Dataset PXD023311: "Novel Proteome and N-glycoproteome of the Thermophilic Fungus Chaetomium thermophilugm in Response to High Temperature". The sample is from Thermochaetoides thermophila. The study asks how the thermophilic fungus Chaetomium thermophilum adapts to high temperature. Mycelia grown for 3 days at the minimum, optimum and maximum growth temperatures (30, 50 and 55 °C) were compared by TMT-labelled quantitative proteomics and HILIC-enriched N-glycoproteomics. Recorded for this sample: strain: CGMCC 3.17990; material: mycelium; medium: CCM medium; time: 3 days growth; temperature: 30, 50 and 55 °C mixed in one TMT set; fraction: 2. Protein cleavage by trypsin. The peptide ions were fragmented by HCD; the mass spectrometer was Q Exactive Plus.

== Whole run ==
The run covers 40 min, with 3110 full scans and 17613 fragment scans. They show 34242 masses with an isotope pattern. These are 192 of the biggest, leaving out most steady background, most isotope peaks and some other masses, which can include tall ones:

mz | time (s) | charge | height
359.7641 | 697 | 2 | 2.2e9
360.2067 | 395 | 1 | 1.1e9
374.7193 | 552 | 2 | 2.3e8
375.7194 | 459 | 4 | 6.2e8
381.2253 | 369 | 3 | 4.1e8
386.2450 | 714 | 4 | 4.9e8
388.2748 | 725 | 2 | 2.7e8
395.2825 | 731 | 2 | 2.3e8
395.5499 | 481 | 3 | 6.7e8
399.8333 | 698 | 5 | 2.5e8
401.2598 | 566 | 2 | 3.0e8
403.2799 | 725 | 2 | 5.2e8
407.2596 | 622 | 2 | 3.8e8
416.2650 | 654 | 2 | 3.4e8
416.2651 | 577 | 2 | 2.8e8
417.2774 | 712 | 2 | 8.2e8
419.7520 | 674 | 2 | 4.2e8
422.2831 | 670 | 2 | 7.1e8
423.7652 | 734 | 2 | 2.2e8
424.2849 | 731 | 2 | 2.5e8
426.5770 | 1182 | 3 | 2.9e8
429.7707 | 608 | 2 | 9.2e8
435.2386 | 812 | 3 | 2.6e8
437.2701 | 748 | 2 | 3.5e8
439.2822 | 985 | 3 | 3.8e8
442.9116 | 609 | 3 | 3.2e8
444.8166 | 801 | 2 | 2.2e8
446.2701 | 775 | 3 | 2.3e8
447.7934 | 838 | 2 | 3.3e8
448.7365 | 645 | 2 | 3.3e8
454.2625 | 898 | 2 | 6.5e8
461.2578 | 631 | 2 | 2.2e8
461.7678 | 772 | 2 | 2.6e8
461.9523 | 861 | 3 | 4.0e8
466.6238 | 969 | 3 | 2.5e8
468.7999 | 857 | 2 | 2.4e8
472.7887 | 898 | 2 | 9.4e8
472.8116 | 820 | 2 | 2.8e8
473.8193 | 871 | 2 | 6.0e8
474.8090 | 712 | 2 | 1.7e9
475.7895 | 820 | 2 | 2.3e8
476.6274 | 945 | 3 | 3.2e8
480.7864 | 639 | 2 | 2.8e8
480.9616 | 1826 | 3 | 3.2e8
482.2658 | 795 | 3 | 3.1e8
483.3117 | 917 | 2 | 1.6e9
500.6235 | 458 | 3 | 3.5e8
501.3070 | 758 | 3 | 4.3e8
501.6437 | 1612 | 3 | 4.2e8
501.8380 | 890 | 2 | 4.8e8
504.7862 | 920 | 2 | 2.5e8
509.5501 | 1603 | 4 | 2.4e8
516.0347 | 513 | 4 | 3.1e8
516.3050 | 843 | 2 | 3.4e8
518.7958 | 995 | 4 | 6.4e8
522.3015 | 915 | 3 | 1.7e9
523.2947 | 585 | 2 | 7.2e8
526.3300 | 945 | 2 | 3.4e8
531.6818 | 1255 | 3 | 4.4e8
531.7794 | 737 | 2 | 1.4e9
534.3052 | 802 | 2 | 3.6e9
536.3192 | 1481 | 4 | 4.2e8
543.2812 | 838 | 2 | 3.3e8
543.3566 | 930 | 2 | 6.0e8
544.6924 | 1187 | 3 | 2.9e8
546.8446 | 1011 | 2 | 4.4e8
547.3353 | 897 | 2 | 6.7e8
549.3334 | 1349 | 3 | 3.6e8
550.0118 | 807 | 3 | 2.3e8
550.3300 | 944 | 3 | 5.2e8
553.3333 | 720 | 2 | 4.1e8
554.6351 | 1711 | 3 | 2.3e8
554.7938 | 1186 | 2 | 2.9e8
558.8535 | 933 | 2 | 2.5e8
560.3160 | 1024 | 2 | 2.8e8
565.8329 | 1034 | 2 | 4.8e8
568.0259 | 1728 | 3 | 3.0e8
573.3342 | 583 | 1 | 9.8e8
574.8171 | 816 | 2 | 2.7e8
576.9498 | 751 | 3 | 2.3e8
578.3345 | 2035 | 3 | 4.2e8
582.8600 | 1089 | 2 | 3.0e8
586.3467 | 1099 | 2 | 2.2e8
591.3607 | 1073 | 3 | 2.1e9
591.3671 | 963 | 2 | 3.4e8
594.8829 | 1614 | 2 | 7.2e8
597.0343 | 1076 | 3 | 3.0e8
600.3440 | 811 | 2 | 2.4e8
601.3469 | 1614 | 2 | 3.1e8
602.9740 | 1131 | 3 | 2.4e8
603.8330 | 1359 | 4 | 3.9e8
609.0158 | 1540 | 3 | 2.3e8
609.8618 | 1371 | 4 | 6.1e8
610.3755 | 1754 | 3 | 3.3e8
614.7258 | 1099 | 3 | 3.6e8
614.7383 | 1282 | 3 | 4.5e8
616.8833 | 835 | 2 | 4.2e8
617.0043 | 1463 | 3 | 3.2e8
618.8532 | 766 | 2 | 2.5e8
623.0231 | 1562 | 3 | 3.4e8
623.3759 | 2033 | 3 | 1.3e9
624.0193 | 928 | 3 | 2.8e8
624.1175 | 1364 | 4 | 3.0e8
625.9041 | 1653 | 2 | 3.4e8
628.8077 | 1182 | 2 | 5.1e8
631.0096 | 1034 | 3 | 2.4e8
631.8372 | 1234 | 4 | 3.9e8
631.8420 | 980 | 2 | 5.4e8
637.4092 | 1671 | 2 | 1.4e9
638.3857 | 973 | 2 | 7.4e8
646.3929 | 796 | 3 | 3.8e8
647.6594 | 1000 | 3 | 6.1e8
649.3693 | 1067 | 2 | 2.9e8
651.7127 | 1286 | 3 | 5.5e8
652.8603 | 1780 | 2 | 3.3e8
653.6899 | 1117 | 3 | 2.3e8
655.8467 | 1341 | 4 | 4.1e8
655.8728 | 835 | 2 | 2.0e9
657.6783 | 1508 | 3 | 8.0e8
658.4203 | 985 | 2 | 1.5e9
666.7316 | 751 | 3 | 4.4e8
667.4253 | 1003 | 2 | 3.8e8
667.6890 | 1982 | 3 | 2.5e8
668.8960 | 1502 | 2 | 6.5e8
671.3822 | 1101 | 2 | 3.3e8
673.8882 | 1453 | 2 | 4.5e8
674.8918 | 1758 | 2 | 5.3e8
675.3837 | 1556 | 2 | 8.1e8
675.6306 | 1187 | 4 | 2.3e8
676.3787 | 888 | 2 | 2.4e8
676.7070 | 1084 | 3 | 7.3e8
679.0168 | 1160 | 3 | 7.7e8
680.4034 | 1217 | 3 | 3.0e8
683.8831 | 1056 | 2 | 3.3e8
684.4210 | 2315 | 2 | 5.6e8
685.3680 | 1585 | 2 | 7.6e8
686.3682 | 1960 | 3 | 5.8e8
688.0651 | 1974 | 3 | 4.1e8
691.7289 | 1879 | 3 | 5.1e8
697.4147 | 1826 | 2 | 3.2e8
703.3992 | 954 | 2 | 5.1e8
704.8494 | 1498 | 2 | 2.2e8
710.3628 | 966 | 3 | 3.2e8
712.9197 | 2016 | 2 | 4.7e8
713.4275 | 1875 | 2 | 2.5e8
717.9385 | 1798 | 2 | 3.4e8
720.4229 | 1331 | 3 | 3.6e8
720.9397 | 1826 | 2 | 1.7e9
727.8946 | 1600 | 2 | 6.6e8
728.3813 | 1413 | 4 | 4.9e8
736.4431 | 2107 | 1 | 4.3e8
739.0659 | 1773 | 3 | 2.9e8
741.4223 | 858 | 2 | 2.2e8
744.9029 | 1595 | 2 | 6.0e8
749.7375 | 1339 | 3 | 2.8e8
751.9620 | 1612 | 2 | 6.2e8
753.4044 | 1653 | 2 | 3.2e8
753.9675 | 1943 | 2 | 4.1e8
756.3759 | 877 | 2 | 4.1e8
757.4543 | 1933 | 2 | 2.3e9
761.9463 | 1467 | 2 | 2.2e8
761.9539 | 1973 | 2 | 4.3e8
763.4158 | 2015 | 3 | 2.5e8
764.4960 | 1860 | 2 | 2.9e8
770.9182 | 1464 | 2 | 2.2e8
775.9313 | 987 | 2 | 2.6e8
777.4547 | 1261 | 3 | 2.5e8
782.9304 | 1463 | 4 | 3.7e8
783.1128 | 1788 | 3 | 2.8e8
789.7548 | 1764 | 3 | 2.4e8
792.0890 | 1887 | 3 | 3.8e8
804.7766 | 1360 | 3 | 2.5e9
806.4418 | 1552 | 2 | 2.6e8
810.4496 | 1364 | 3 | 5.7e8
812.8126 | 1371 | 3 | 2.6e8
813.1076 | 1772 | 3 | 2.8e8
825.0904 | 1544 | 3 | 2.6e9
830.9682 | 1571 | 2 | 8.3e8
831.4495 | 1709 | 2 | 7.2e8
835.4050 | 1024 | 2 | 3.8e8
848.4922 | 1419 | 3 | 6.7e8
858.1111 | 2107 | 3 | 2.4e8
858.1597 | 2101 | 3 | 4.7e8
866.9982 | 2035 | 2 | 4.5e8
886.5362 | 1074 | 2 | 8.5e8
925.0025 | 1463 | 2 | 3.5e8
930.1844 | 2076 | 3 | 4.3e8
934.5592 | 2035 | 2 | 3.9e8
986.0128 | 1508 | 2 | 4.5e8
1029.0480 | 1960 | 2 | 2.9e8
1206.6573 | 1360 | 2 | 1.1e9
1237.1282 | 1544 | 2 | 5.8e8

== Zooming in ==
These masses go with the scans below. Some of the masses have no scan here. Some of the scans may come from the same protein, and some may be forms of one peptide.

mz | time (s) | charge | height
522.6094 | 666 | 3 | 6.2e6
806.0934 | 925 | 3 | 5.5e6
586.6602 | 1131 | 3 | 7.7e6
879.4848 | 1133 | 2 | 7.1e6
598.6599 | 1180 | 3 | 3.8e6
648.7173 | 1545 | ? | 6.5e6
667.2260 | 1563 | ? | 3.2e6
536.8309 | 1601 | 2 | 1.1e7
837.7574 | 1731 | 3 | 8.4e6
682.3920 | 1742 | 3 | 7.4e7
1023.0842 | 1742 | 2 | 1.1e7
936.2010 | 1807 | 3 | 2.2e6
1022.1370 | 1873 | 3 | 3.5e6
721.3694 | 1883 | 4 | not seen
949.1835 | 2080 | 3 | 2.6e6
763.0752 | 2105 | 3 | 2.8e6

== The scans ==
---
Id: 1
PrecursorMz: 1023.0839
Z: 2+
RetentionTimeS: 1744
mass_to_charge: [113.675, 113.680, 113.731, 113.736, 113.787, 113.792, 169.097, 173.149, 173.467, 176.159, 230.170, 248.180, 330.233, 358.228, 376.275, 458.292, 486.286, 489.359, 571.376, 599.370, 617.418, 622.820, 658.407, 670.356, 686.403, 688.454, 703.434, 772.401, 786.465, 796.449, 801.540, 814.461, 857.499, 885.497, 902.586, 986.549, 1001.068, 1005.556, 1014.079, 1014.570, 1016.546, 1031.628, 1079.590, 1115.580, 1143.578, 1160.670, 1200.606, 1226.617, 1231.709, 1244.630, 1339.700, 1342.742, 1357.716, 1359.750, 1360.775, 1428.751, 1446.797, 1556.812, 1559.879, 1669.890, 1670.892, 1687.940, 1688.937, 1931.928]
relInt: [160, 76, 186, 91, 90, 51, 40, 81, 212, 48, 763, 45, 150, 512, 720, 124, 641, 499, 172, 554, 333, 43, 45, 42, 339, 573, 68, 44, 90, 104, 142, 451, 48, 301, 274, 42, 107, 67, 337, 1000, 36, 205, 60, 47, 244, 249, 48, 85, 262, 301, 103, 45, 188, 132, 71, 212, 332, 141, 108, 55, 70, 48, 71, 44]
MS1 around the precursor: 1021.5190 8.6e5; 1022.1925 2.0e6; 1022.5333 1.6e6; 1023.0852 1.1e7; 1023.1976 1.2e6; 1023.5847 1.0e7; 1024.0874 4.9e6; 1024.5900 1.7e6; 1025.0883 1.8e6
Ions assigned: 376.275 = y1, 489.359 = y2, 617.418 = y3, 688.454 = y4, 801.540 = y5, 902.586 = y6, 1031.628 = y7, 1160.670 = y8, 1231.709 = y9, 1446.797 = y11, 1559.879 = y12, 1687.940 = y13, 358.228 = b1, 486.286 = b2, 599.370 = b3, 686.403 = b4, 814.461 = b5, 885.497 = b6, 1143.578 = b8, 1244.630 = b9, 1357.716 = b10, 1428.751 = b11, 1556.812 = b12, 1669.890 = b13, 1342.742 = y10-NH3, 796.449 = b5-H2O, 1226.617 = b9-H2O, 1339.700 = b10-H2O, 330.233 = a1, 458.292 = a2, 571.376 = a3, 658.407 = a4, 786.465 = a5, 857.499 = a6, 1115.580 = a8, 1014.079 = prec-H2O++, 1014.570 = prec-NH3++, 230.170 = cleaved tag, 1670.892 = b13 M+1, 1688.937 = y13 M+1
Candidate: [+229.1629]-QQLSQAEETIAQLK[+229.1629] (99%)
Protein: Putative VAMP-associated protein (CTHT_0063680, G0SEG6, Chaetomium thermophilum)

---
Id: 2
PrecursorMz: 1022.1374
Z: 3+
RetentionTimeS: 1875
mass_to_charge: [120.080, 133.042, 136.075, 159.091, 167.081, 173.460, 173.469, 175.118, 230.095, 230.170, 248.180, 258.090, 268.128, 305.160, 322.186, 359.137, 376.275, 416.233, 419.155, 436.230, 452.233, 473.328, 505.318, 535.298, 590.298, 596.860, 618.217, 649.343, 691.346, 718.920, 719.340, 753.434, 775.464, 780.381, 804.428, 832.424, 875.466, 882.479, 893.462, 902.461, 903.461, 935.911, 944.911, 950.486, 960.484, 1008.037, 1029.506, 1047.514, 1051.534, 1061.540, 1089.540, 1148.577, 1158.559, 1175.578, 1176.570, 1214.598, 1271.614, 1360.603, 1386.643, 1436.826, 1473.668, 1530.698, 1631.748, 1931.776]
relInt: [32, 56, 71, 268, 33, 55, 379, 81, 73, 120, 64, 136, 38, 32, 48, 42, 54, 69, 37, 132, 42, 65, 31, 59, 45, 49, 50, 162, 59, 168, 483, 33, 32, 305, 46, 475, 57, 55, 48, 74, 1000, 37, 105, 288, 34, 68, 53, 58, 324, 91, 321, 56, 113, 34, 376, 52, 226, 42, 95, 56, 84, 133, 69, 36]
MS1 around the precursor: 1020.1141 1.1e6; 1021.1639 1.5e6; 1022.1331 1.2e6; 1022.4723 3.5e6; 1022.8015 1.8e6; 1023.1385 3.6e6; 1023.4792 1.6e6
Ions assigned: 175.118 = y1, 322.186 = y2, 436.230 = y3, 535.298 = y4, 649.343 = y5, 780.381 = y6, 893.462 = y7, 950.486 = y8, 1051.534 = y9, 1214.598 = y10, 1271.614 = y11, 1386.643 = y12, 1473.668 = y13, 1530.698 = y14, 1631.748 = y15, 944.911 = y17++, 416.233 = b2, 590.298 = b4, 719.340 = b5, 832.424 = b6, 903.461 = b7, 1089.540 = b8, 1176.570 = b9, 305.160 = y2-NH3, 935.911 = y17-H2O++, 1158.559 = b9-H2O, 691.346 = a5, 804.428 = a6, 875.466 = a7, 1061.540 = a8, 1148.577 = a9, 230.095 = internal PC[+57.0215]-CO, 258.090 = internal PC[+57.0215], 359.137 = internal PC[+57.0215]T, 618.217 = internal PC[+57.0215]TGSD, 120.080 = imm F, 133.042 = imm C(cam), 136.075 = imm Y, 159.091 = imm W, 230.170 = cleaved tag
Candidate: [+229.1629]-ADSSELAWSPC[+57.0215]TGSDGYTGIMNVNFR (99%)
Protein: Secreted protein (CTHT_0055900, G0SC47, Chaetomium thermophilum)

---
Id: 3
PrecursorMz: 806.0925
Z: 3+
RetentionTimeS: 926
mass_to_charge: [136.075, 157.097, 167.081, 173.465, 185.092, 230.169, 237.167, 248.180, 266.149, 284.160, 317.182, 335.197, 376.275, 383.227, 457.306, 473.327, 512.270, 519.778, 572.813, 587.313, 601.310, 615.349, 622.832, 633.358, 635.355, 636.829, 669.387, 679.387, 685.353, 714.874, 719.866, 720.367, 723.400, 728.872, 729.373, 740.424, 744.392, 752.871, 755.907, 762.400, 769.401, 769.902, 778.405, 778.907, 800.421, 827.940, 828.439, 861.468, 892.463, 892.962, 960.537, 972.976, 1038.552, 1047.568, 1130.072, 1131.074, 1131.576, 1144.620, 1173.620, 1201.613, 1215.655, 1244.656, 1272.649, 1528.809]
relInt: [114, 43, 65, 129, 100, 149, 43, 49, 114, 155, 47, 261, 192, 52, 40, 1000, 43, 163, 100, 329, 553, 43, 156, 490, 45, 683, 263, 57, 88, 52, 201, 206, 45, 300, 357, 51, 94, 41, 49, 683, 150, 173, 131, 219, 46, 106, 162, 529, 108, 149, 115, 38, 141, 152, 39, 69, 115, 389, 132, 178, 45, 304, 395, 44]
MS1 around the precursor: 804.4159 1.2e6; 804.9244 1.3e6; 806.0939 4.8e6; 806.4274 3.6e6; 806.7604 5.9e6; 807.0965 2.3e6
Ions assigned: 376.275 = y1, 473.327 = y2, 237.167 = y2++, 633.358 = y3, 317.182 = y3++, 762.400 = y4, 861.468 = y5, 960.537 = y6, 1047.568 = y7, 1144.620 = y8, 572.813 = y8++, 1215.655 = y9, 457.306 = b2, 669.387 = b4, 335.197 = b4++, 740.424 = b5, 1038.552 = b9, 519.778 = b9++, 1201.613 = b10, 601.310 = b10++, 1272.649 = b11, 636.829 = b11++, 685.353 = b12++, 728.872 = b13++, 778.405 = b14++, 827.940 = b15++, 892.463 = b16++, 615.349 = y3-H2O, 744.392 = y4-H2O, 723.400 = b5-NH3, 719.866 = b13-H2O++, 769.401 = b14-H2O++, 1173.620 = a10, 1244.656 = a11, 800.421 = prec-NH3+++, 157.097 = internal PS-CO, 167.081 = internal PS-H2O, 185.092 = internal PS, 266.149 = internal PSV-H2O, 284.160 = internal PSV, 383.227 = internal PSVV, 512.270 = internal PSVVE, 136.075 = imm Y, 230.169 = cleaved tag, 720.367 = b13-H2O++ M+1, 729.373 = b13++ M+1, 769.902 = b14-H2O++ M+1, 778.907 = b14++ M+1, 828.439 = b15++ M+1, 892.962 = b16++ M+1
Candidate: [+229.1629]-ARPDAPSGGYAPSVVEC[+57.0215]PK[+229.1629] (99%)
Protein: Lysophospholipase (CTHT_0060680, G0SF37, Chaetomium thermophilum)

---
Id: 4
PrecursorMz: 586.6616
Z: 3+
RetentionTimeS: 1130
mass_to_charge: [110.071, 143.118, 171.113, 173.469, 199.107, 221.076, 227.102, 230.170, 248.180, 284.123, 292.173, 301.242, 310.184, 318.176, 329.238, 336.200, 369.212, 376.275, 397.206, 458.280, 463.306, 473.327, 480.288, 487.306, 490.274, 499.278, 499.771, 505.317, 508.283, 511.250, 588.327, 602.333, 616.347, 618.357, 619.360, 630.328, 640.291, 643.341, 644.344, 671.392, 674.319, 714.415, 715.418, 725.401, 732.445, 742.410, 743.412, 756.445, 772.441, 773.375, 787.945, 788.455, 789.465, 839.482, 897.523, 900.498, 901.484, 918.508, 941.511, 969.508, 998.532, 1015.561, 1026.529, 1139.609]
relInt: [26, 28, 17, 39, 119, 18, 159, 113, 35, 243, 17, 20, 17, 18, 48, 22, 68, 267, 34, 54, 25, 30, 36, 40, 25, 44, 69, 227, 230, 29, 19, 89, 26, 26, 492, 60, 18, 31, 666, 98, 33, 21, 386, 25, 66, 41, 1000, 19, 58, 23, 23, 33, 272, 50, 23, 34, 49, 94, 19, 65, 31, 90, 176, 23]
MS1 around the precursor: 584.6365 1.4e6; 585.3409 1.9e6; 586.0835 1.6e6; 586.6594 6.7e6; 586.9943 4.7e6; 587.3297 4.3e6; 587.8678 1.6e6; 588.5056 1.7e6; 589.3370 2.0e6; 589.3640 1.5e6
Ions assigned: 376.275 = y1, 505.317 = y2, 619.360 = y3, 310.184 = y3++, 732.445 = y4, 789.465 = y5, 918.508 = y6, 1015.561 = y7, 508.283 = y7++, 329.238 = b1, 458.280 = b2, 644.344 = b4, 743.412 = b5, 969.508 = b7, 1026.529 = b8, 1139.609 = b9, 487.306 = y2-H2O, 602.333 = y3-NH3, 715.418 = y4-NH3, 772.441 = y5-NH3, 900.498 = y6-H2O, 901.484 = y6-NH3, 998.532 = y7-NH3, 499.278 = y7-H2O++, 499.771 = y7-NH3++, 725.401 = b5-H2O, 301.242 = a1, 616.347 = a4, 941.511 = a7, 143.118 = internal GL-CO, 171.113 = internal GL, 199.107 = internal PE-CO, 227.102 = internal PE, 284.123 = internal PEG, 397.206 = internal PEGL, 511.250 = internal PEGLN, 640.291 = internal PEGLNE, 230.170 = cleaved tag
Candidate: [+229.1629]-VEEGVPEGLNEK[+229.1629] (99%)
Protein: Carboxymuconolactone decarboxylase-like domain-containing protein (CTHT_0050930, G0SD90, Chaetomium thermophilum)

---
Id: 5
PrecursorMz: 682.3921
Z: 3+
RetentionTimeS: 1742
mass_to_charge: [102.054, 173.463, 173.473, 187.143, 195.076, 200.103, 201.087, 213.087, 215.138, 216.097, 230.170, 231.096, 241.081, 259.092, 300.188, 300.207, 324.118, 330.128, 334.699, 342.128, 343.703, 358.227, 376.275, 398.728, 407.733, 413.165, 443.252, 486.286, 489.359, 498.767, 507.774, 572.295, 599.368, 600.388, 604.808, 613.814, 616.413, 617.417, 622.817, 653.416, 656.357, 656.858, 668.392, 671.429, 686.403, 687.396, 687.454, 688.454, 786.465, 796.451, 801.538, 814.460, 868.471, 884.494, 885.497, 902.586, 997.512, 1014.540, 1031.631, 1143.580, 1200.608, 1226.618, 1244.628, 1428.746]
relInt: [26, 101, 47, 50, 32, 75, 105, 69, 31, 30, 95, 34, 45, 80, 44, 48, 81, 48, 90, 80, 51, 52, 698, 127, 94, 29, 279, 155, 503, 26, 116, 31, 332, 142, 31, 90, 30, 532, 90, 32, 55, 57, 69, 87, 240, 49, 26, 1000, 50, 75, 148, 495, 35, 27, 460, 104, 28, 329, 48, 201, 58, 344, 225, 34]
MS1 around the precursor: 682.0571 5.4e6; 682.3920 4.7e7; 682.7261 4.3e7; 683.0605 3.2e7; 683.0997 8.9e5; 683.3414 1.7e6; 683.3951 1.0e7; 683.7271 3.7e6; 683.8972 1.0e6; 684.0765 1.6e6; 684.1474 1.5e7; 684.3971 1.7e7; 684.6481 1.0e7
The same neutral mass as scan 1, in a different charge state and at about the same time. Recurring here: that scan's b11, y1, y2, y3, y4, y5, y6 and y7.
Ions assigned: 376.275 = y1, 489.359 = y2, 617.417 = y3, 688.454 = y4, 801.538 = y5, 902.586 = y6, 1031.631 = y7, 358.227 = b1, 486.286 = b2, 599.368 = b3, 686.403 = b4, 814.460 = b5, 885.497 = b6, 1014.540 = b7, 1143.580 = b8, 1244.628 = b9, 1428.746 = b11, 600.388 = y3-NH3, 671.429 = y4-NH3, 668.392 = b4-H2O, 796.451 = b5-H2O, 868.471 = b6-NH3, 997.512 = b7-NH3, 1226.618 = b9-H2O, 786.465 = a5, 187.143 = internal TI-CO, 200.103 = internal QA, 201.087 = internal AE, 213.087 = internal ET-H2O, 215.138 = internal TI, 216.097 = internal SQ, 231.096 = internal ET, 241.081 = internal EE-H2O, 259.092 = internal EE, 330.128 = internal AEE, 102.054 = imm E, 230.170 = cleaved tag
Candidate: [+229.1629]-QQLSQAEETIAQLK[+229.1629] (99%)
Protein: Putative VAMP-associated protein (CTHT_0063680, G0SEG6, Chaetomium thermophilum)

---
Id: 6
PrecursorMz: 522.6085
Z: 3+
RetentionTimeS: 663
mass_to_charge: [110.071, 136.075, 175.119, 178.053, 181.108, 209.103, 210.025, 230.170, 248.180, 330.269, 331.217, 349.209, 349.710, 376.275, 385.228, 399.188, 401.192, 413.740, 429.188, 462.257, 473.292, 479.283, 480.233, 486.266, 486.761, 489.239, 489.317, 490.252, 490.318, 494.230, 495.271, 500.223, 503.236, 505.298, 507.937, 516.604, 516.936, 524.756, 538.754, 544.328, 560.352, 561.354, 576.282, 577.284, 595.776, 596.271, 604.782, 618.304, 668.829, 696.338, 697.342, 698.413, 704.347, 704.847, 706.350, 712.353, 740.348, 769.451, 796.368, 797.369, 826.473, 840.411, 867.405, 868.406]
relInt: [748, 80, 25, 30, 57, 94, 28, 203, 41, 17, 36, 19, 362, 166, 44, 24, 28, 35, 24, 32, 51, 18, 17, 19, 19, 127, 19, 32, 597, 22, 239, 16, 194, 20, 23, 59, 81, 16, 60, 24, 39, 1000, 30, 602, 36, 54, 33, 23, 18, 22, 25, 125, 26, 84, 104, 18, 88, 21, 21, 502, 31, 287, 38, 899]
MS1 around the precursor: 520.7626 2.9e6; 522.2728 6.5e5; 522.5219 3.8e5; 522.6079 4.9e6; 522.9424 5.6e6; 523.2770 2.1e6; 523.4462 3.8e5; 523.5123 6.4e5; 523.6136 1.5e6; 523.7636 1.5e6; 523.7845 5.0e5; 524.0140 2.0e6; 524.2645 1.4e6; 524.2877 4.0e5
Ions assigned: 376.275 = y1, 490.318 = y2, 561.354 = y3, 698.413 = y4, 349.710 = y4++, 769.451 = y5, 385.228 = y5++, 826.473 = y6, 413.740 = y6++, 495.271 = y7++, 618.304 = y9++, 331.217 = b1, 462.257 = b2, 577.284 = b3, 740.348 = b4, 797.369 = b5, 868.406 = b6, 503.236 = b7++, 538.754 = b8++, 595.776 = b9++, 473.292 = y2-NH3, 544.328 = y3-NH3, 486.761 = y7-NH3++, 494.230 = b7-H2O++, 712.353 = a4, 840.411 = a6, 516.604 = prec-H2O+++, 516.936 = prec-NH3+++, 181.108 = internal AH-CO, 209.103 = internal AH, 429.188 = internal YGAH, 110.071 = imm H, 136.075 = imm Y, 230.170 = cleaved tag
Candidate: [+229.1629]-TMDYGAHANK[+229.1629] (99%)
Protein: COP9 signalosome complex subunit 5 (CTHT_0026970, G0S6V1, Chaetomium thermophilum)

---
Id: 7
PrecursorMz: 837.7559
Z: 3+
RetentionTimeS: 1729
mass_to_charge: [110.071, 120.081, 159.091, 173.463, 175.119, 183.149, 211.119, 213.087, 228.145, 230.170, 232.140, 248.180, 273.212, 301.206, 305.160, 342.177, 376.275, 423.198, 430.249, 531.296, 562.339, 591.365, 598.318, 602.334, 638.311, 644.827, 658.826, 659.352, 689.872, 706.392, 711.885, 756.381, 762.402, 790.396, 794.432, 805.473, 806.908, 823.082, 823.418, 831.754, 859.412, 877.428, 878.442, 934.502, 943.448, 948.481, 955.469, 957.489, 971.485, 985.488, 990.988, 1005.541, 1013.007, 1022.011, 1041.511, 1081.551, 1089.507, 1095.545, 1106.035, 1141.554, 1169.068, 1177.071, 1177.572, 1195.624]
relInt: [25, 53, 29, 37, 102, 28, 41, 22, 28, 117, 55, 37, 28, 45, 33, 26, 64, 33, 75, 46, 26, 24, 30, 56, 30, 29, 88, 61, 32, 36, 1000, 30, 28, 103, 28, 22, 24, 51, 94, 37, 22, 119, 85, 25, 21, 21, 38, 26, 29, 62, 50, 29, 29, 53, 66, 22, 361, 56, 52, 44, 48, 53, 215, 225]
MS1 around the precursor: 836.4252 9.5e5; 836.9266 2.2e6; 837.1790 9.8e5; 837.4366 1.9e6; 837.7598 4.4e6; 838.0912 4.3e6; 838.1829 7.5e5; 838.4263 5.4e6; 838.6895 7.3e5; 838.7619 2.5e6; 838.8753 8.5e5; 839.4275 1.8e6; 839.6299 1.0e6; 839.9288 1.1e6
Ions assigned: 175.119 = y1, 756.381 = y5, 985.488 = y7, 1195.624 = y9, 598.318 = y9++, 711.885 = y11++, 955.469 = y16++, 990.988 = y17++, 1041.511 = y18++, 1106.035 = y19++, 301.206 = b1, 430.249 = b2, 531.296 = b3, 602.334 = b4, 659.352 = b5, 790.396 = b6, 877.428 = b7, 1089.507 = b9, 658.826 = b11++, 878.442 = b15++, 971.485 = b16++, 1022.011 = b17++, 1095.545 = b18++, 1169.068 = b19++, 305.160 = y2-NH3, 1081.551 = y8-NH3, 859.412 = b7-H2O, 1013.007 = b17-H2O++, 273.212 = a1, 762.402 = a6, 831.754 = prec-H2O+++, 213.087 = internal PD, 228.145 = internal AR, 120.081 = imm F, 159.091 = imm W, 230.170 = cleaved tag
Candidate: [+229.1629]-AETAGMSPDARPITQWTFFR (99%)
Protein: Uncharacterized protein (CTHT_0015110, G0S1W9, Chaetomium thermophilum)

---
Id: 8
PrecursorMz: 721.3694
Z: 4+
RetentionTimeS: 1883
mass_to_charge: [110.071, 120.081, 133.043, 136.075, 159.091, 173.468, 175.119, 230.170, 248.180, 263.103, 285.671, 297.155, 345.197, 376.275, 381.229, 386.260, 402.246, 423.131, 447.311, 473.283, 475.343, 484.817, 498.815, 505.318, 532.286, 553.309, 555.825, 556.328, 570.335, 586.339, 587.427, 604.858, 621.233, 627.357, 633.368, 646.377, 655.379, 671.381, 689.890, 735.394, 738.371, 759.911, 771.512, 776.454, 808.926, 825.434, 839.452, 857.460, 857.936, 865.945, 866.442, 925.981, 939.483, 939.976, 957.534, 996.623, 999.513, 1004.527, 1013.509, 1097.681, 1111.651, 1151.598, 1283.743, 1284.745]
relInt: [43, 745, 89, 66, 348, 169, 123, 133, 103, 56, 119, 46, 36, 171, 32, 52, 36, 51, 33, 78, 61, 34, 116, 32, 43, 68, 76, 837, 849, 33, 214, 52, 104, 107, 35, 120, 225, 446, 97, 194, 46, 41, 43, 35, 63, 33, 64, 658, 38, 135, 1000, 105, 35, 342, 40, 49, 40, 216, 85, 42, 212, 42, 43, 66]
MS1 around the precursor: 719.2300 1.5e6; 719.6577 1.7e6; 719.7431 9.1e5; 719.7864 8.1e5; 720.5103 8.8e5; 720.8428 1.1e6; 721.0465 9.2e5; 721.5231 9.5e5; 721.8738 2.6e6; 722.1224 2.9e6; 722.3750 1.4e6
Ions assigned: 175.119 = y1, 402.246 = y3, 473.283 = y4, 570.335 = y5, 285.671 = y5++, 671.381 = y6, 857.460 = y7, 1004.527 = y8, 1151.598 = y9, 587.427 = b1, 771.512 = b3, 386.260 = b3++, 996.623 = b5, 498.815 = b5++, 1111.651 = b6, 556.328 = b6++, 604.858 = b7++, 655.379 = b8++, 735.394 = b9++, 808.926 = b10++, 866.442 = b11++, 939.976 = b12++, 1013.509 = b13++, 553.309 = y5-NH3, 839.452 = y7-H2O, 646.377 = b8-H2O++, 857.936 = b11-NH3++, 263.103 = internal FD, 297.155 = internal PAQ, 423.131 = internal C[+57.0215]FD, 621.233 = internal PTC[+57.0215]FD, 120.081 = imm F, 133.043 = imm C(cam), 159.091 = imm W, 230.170 = cleaved tag
Candidate: [+229.1629]-K[+229.1629]PSPQDPTC[+57.0215]FDFFWTPAQVR (99%)
Protein: Uncharacterized protein (CTHT_0020530, G0S3C6, Chaetomium thermophilum)

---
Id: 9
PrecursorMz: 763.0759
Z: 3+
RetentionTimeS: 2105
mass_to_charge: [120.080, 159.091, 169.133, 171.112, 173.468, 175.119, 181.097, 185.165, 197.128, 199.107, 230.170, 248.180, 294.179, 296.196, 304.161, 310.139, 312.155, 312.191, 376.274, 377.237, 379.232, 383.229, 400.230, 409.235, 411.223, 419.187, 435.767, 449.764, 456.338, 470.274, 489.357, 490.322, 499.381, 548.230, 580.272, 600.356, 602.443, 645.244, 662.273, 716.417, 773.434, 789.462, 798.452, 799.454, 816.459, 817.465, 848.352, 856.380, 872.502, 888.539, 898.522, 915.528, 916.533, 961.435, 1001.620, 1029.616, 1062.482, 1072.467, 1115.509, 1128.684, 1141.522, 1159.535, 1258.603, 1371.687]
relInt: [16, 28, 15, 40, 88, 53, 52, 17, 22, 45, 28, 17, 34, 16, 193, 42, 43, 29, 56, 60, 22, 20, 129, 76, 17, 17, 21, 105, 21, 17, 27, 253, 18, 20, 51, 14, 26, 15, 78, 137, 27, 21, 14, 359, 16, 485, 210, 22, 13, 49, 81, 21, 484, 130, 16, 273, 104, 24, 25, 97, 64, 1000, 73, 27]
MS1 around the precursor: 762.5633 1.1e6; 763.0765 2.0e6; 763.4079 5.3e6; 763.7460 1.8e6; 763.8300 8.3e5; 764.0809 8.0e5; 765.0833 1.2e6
Ions assigned: 175.119 = y1, 304.161 = y2, 419.187 = y3, 548.230 = y4, 662.273 = y5, 848.352 = y6, 961.435 = y7, 1062.482 = y8, 1159.535 = y9, 580.272 = y9++, 1258.603 = y10, 1371.687 = y11, 377.237 = b1, 490.322 = b2, 716.417 = b4, 817.465 = b5, 916.533 = b6, 1029.616 = b7, 1128.684 = b8, 645.244 = y5-NH3, 1141.522 = y9-H2O, 799.454 = b5-H2O, 898.522 = b6-H2O, 888.539 = a6, 1001.620 = a7, 169.133 = internal VP-CO, 171.112 = internal PT-CO, 181.097 = internal PT-H2O, 197.128 = internal VP, 199.107 = internal PT, 294.179 = internal PTL-H2O, 312.191 = internal PTL, 120.080 = imm F, 159.091 = imm W, 230.170 = cleaved tag
Candidate: [+229.1629]-FLPETVLVPTLWNEDER (99%)
Protein: SET domain-containing protein (CTHT_0052690, G0SDR2, Chaetomium thermophilum)

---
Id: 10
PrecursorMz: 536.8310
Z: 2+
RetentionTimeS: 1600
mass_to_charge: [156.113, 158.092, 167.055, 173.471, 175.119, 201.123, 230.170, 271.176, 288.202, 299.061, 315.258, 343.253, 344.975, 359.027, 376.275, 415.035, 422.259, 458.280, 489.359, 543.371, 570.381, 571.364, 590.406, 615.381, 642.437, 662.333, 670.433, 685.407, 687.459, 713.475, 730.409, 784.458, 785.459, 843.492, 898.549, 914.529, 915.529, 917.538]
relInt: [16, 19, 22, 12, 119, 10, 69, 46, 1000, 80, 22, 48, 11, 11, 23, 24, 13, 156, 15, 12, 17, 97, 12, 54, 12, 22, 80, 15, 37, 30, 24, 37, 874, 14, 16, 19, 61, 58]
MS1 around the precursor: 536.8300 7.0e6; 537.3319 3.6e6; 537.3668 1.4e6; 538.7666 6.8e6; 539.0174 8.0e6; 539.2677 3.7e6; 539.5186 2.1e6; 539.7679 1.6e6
Ions assigned: 175.119 = y1, 288.202 = y2, 615.381 = y5, 730.409 = y6, 343.253 = b1, 458.280 = b2, 571.364 = b3, 670.433 = b4, 785.459 = b5, 898.549 = b6, 158.092 = y1-NH3, 271.176 = y2-NH3, 315.258 = a1, 543.371 = a3, 642.437 = a4, 230.170 = cleaved tag
Candidate: [+229.1629]-LDLVDIR (85%)
Protein: M protein repeat protein (CTHT_0066770, G0SGL6, Chaetomium thermophilum)

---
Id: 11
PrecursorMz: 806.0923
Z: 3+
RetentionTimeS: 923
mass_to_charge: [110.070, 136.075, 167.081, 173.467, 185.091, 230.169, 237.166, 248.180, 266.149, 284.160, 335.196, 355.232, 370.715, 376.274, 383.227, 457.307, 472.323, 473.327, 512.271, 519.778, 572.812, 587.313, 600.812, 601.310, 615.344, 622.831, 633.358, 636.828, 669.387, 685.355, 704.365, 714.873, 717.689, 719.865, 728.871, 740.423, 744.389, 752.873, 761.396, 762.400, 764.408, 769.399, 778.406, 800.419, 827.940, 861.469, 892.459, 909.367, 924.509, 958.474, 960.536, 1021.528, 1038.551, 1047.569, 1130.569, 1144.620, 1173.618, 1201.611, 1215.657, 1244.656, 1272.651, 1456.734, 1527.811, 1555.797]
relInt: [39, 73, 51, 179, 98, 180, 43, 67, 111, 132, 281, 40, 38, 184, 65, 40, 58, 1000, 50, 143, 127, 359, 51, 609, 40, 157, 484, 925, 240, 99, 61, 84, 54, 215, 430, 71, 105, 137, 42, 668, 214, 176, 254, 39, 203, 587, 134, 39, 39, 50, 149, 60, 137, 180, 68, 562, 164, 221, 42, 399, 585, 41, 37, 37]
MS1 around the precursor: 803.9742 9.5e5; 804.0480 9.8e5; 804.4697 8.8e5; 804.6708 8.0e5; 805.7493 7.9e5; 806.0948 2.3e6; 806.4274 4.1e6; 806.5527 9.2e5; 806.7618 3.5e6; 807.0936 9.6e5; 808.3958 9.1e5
Same precursor as scan 3 and at about the same time. The peaks in common include scan 3's y3, y4, y5, y6, y7, y8, y8++ and y9.
Ions assigned: 376.274 = y1, 473.327 = y2, 237.166 = y2++, 633.358 = y3, 762.400 = y4, 861.469 = y5, 960.536 = y6, 1047.569 = y7, 1144.620 = y8, 572.812 = y8++, 1215.657 = y9, 457.307 = b2, 669.387 = b4, 335.196 = b4++, 740.423 = b5, 370.715 = b5++, 924.509 = b7, 1038.551 = b9, 519.778 = b9++, 1201.611 = b10, 601.310 = b10++, 1272.651 = b11, 636.828 = b11++, 685.355 = b12++, 1456.734 = b13, 728.871 = b13++, 1555.797 = b14, 778.406 = b14++, 827.940 = b15++, 892.459 = b16++, 615.344 = y3-H2O, 744.389 = y4-H2O, 1021.528 = b9-NH3, 719.865 = b13-H2O++, 769.399 = b14-H2O++, 1173.618 = a10, 1244.656 = a11, 1527.811 = a14, 800.419 = prec-NH3+++, 167.081 = internal PS-H2O, 185.091 = internal PS, 266.149 = internal PSV-H2O, 284.160 = internal PSV, 383.227 = internal PSVV, 512.271 = internal PSVVE, 136.075 = imm Y, 230.169 = cleaved tag
Candidate: [+229.1629]-ARPDAPSGGYAPSVVEC[+57.0215]PK[+229.1629] (99%)
Protein: Lysophospholipase (CTHT_0060680, G0SF37, Chaetomium thermophilum)

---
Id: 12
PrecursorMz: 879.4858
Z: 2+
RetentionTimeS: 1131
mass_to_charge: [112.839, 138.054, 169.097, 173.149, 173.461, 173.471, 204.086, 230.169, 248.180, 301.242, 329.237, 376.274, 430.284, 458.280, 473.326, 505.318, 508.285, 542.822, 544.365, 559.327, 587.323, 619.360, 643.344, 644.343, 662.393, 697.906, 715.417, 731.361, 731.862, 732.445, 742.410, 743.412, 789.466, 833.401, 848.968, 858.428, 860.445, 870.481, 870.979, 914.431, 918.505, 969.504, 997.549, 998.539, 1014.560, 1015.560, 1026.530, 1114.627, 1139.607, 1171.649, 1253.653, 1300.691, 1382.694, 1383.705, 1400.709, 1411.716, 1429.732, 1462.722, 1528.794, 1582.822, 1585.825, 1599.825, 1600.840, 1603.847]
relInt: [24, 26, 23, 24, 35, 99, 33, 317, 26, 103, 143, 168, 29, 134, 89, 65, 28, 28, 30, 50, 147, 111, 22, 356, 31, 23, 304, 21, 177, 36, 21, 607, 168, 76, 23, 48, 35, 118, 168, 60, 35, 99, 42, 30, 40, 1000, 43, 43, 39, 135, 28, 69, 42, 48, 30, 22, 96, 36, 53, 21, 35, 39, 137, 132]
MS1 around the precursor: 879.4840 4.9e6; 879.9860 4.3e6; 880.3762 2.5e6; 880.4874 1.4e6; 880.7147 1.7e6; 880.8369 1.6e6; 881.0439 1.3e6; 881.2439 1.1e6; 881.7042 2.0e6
Same neutral mass as scan 4, in a different charge state and at about the same time. Recurring here: that scan's y1, y2, y3, y4, y5, y6, y7 and y7++.
Ions assigned: 376.274 = y1, 505.318 = y2, 619.360 = y3, 732.445 = y4, 789.466 = y5, 918.505 = y6, 1015.560 = y7, 508.285 = y7++, 1114.627 = y8, 1171.649 = y9, 1300.691 = y10, 1429.732 = y11, 329.237 = b1, 458.280 = b2, 587.323 = b3, 644.343 = b4, 743.412 = b5, 969.504 = b7, 1026.530 = b8, 1139.607 = b9, 1253.653 = b10, 1382.694 = b11, 715.417 = y4-NH3, 997.549 = y7-H2O, 998.539 = y7-NH3, 1411.716 = y11-H2O, 301.242 = a1, 430.284 = a2, 559.327 = a3, 870.481 = prec-H2O++, 870.979 = prec-NH3++, 230.169 = cleaved tag, 1383.705 = b11 M+1
Candidate: [+229.1629]-VEEGVPEGLNEK[+229.1629] (99%)
Protein: Carboxymuconolactone decarboxylase-like domain-containing protein (CTHT_0050930, G0SD90, Chaetomium thermophilum)

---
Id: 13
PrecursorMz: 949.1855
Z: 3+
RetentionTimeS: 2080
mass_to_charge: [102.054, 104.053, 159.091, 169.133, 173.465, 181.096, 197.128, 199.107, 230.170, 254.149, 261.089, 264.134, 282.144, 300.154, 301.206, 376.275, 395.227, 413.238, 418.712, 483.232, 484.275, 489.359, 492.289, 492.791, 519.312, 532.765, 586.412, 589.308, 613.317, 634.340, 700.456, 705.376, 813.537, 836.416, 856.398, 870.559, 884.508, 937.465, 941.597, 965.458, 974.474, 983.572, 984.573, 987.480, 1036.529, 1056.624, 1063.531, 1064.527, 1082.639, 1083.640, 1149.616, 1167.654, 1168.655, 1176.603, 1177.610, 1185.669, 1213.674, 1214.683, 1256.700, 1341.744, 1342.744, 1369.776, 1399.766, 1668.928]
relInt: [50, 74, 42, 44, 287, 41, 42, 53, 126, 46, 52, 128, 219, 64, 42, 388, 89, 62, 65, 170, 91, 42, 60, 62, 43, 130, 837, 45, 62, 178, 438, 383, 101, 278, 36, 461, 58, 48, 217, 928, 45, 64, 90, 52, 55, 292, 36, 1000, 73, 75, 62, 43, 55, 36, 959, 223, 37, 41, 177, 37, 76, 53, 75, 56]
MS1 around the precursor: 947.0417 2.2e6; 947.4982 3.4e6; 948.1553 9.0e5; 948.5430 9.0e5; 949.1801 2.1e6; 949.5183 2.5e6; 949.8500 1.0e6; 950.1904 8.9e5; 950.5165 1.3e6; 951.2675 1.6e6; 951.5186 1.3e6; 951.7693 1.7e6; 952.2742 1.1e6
Ions assigned: nothing assigned
Candidate: unassigned

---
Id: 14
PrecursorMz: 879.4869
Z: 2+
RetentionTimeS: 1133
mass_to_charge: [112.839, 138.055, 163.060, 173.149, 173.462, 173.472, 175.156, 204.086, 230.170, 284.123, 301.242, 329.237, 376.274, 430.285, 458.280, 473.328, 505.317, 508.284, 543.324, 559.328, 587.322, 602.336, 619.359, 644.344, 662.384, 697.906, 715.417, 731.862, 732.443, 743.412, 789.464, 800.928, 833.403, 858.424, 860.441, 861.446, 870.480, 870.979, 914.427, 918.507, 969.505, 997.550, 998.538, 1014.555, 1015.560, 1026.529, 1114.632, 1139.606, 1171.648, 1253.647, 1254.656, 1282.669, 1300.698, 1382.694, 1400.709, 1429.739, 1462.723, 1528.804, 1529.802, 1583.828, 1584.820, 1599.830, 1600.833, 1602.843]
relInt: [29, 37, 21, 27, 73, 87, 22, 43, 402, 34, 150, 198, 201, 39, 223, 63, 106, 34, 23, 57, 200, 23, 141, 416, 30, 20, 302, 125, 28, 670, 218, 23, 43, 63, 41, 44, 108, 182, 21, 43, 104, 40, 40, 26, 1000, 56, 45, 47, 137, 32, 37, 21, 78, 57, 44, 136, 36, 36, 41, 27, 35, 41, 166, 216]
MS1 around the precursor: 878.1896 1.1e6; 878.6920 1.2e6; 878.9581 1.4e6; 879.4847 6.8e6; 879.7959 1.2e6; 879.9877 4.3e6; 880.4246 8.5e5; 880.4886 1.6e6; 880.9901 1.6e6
The same precursor as scan 12 and at about the same time. Recurring here: scan 12's y5, y6, y7, y7++, y8, y9, y10 and y11.
Ions assigned: 376.274 = y1, 505.317 = y2, 619.359 = y3, 732.443 = y4, 789.464 = y5, 918.507 = y6, 1015.560 = y7, 508.284 = y7++, 1114.632 = y8, 1171.648 = y9, 1300.698 = y10, 1429.739 = y11, 329.237 = b1, 458.280 = b2, 587.322 = b3, 644.344 = b4, 743.412 = b5, 969.505 = b7, 1026.529 = b8, 1139.606 = b9, 1253.647 = b10, 1382.694 = b11, 602.336 = y3-NH3, 715.417 = y4-NH3, 997.550 = y7-H2O, 998.538 = y7-NH3, 1282.669 = y10-H2O, 301.242 = a1, 430.285 = a2, 559.328 = a3, 870.480 = prec-H2O++, 870.979 = prec-NH3++, 284.123 = internal PEG, 230.170 = cleaved tag, 1254.656 = b10 M+1
Candidate: [+229.1629]-VEEGVPEGLNEK[+229.1629] (99%)
Protein: Carboxymuconolactone decarboxylase-like domain-containing protein (CTHT_0050930, G0SD90, Chaetomium thermophilum)

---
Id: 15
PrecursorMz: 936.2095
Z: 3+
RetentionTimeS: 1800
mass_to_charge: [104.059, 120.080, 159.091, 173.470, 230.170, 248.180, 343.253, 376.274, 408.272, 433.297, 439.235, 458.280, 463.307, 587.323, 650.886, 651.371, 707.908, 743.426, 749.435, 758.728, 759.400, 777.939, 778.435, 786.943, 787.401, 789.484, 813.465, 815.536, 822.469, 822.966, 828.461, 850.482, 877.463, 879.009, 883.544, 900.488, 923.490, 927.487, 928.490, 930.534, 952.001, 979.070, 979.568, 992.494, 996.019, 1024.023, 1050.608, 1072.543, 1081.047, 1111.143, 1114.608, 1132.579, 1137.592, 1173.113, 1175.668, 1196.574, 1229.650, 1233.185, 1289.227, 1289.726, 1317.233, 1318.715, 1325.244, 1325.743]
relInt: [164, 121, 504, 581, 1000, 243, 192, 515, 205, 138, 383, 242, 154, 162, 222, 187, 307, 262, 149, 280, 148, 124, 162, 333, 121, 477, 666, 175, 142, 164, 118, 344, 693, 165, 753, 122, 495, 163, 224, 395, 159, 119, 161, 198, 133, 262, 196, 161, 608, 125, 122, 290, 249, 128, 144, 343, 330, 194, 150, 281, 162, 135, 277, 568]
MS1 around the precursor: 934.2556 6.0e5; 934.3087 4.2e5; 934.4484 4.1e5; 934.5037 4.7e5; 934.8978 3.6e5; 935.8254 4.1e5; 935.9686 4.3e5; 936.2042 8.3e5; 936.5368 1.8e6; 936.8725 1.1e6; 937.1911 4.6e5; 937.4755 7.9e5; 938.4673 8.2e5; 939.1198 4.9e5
Ions assigned: 376.274 = y1, 463.307 = y2, 749.435 = y5, 850.482 = y6, 1050.608 = y8, 343.253 = b1, 458.280 = b2, 587.323 = b3, 787.401 = b5, 900.488 = b6, 1114.608 = b8, 822.469 = b10++, 879.009 = b11++, 979.070 = b13++, 813.465 = b10-H2O++, 930.534 = prec-NH3+++, 230.170 = cleaved tag, 822.966 = b10++ M+1, 979.568 = b13++ M+1
Candidate: [+229.1629]-LDEAELTLD[+57.0215]K[+229.1629]ITVTGTQSK[+229.1629] (30%)
Protein: Uncharacterized protein (CTHT_0003710, G0RZP6, Chaetomium thermophilum), if the peptide is right

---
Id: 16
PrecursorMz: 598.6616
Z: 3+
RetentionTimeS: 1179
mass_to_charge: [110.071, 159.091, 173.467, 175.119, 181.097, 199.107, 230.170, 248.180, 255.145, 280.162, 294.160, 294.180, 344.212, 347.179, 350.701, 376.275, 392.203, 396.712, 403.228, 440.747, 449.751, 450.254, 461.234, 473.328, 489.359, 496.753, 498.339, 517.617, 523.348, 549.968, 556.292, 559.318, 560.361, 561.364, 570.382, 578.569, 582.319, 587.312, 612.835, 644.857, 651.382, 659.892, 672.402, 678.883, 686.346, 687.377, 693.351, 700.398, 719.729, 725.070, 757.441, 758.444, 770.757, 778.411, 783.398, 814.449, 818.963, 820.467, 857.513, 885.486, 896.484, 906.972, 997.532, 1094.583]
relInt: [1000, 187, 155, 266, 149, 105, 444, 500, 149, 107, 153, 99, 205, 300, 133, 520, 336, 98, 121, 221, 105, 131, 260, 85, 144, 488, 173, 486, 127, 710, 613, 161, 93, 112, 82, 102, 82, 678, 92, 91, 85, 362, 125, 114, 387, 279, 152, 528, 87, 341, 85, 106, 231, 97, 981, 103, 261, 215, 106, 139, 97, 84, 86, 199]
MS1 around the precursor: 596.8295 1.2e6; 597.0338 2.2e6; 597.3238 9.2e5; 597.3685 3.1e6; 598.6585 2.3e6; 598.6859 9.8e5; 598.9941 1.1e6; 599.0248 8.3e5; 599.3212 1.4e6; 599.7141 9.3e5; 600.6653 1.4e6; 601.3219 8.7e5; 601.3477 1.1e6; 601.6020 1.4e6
Ions assigned: 175.119 = y1, 403.228 = y3, 686.346 = y6, 783.398 = y7, 392.203 = y7++, 896.484 = y8, 997.532 = y9, 1094.583 = y10, 450.254 = b2, 587.312 = b3, 294.160 = b3++, 700.398 = b4, 350.701 = b4++, 449.751 = b6++, 440.747 = b6-H2O++, 687.377 = b11-H2O++, 559.318 = a3, 672.402 = a4, 110.071 = imm H, 230.170 = cleaved tag
Candidate: [+229.1629]-YGHLPTLPPADVER (99%)
Protein: Small ribosomal subunit protein uS9m (CTHT_0067870, G0SGX1, Chaetomium thermophilum)

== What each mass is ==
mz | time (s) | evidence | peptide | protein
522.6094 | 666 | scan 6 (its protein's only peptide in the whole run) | [+229.1629]-TMDYGAHANK[+229.1629] | COP9 signalosome complex subunit 5 (G0S6V1) (rests on one peptide)
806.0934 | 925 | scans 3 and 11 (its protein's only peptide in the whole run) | [+229.1629]-ARPDAPSGGYAPSVVEC[+57.0215]PK[+229.1629] | Lysophospholipase (G0SF37) (rests on one peptide)
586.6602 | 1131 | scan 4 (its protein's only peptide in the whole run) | [+229.1629]-VEEGVPEGLNEK[+229.1629] | Carboxymuconolactone decarboxylase-like domain-containing protein (G0SD90) (rests on one peptide)
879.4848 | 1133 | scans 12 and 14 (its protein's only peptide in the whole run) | [+229.1629]-VEEGVPEGLNEK[+229.1629] | Carboxymuconolactone decarboxylase-like domain-containing protein (G0SD90) (rests on one peptide)
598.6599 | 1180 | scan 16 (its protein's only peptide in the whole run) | [+229.1629]-YGHLPTLPPADVER | Small ribosomal subunit protein uS9m (G0SGX1) (rests on one peptide)
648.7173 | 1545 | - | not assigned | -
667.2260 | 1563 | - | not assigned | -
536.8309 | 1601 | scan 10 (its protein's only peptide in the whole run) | [+229.1629]-LDLVDIR | M protein repeat protein (G0SGL6) (rests on one peptide)
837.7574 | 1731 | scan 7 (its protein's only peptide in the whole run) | [+229.1629]-AETAGMSPDARPITQWTFFR | Uncharacterized protein (G0S1W9) (rests on one peptide)
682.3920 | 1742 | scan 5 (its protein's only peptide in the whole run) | [+229.1629]-QQLSQAEETIAQLK[+229.1629] | Putative VAMP-associated protein (G0SEG6) (rests on one peptide)
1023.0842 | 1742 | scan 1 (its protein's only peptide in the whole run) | [+229.1629]-QQLSQAEETIAQLK[+229.1629] | Putative VAMP-associated protein (G0SEG6) (rests on one peptide)
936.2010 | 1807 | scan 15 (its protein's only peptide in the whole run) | [+229.1629]-LDEAELTLD[+57.0215]K[+229.1629]ITVTGTQSK[+229.1629] (only a guess) | Uncharacterized protein (G0RZP6), if the peptide is right (rests on one peptide)
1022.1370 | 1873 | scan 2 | [+229.1629]-ADSSELAWSPC[+57.0215]TGSDGYTGIMNVNFR | Secreted protein (G0SC47)
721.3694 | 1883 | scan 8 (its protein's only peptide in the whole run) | [+229.1629]-K[+229.1629]PSPQDPTC[+57.0215]FDFFWTPAQVR | Uncharacterized protein (G0S3C6) (rests on one peptide)
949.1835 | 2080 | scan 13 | not assigned | -
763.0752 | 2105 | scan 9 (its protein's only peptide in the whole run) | [+229.1629]-FLPETVLVPTLWNEDER | SET domain-containing protein (G0SDR2) (rests on one peptide)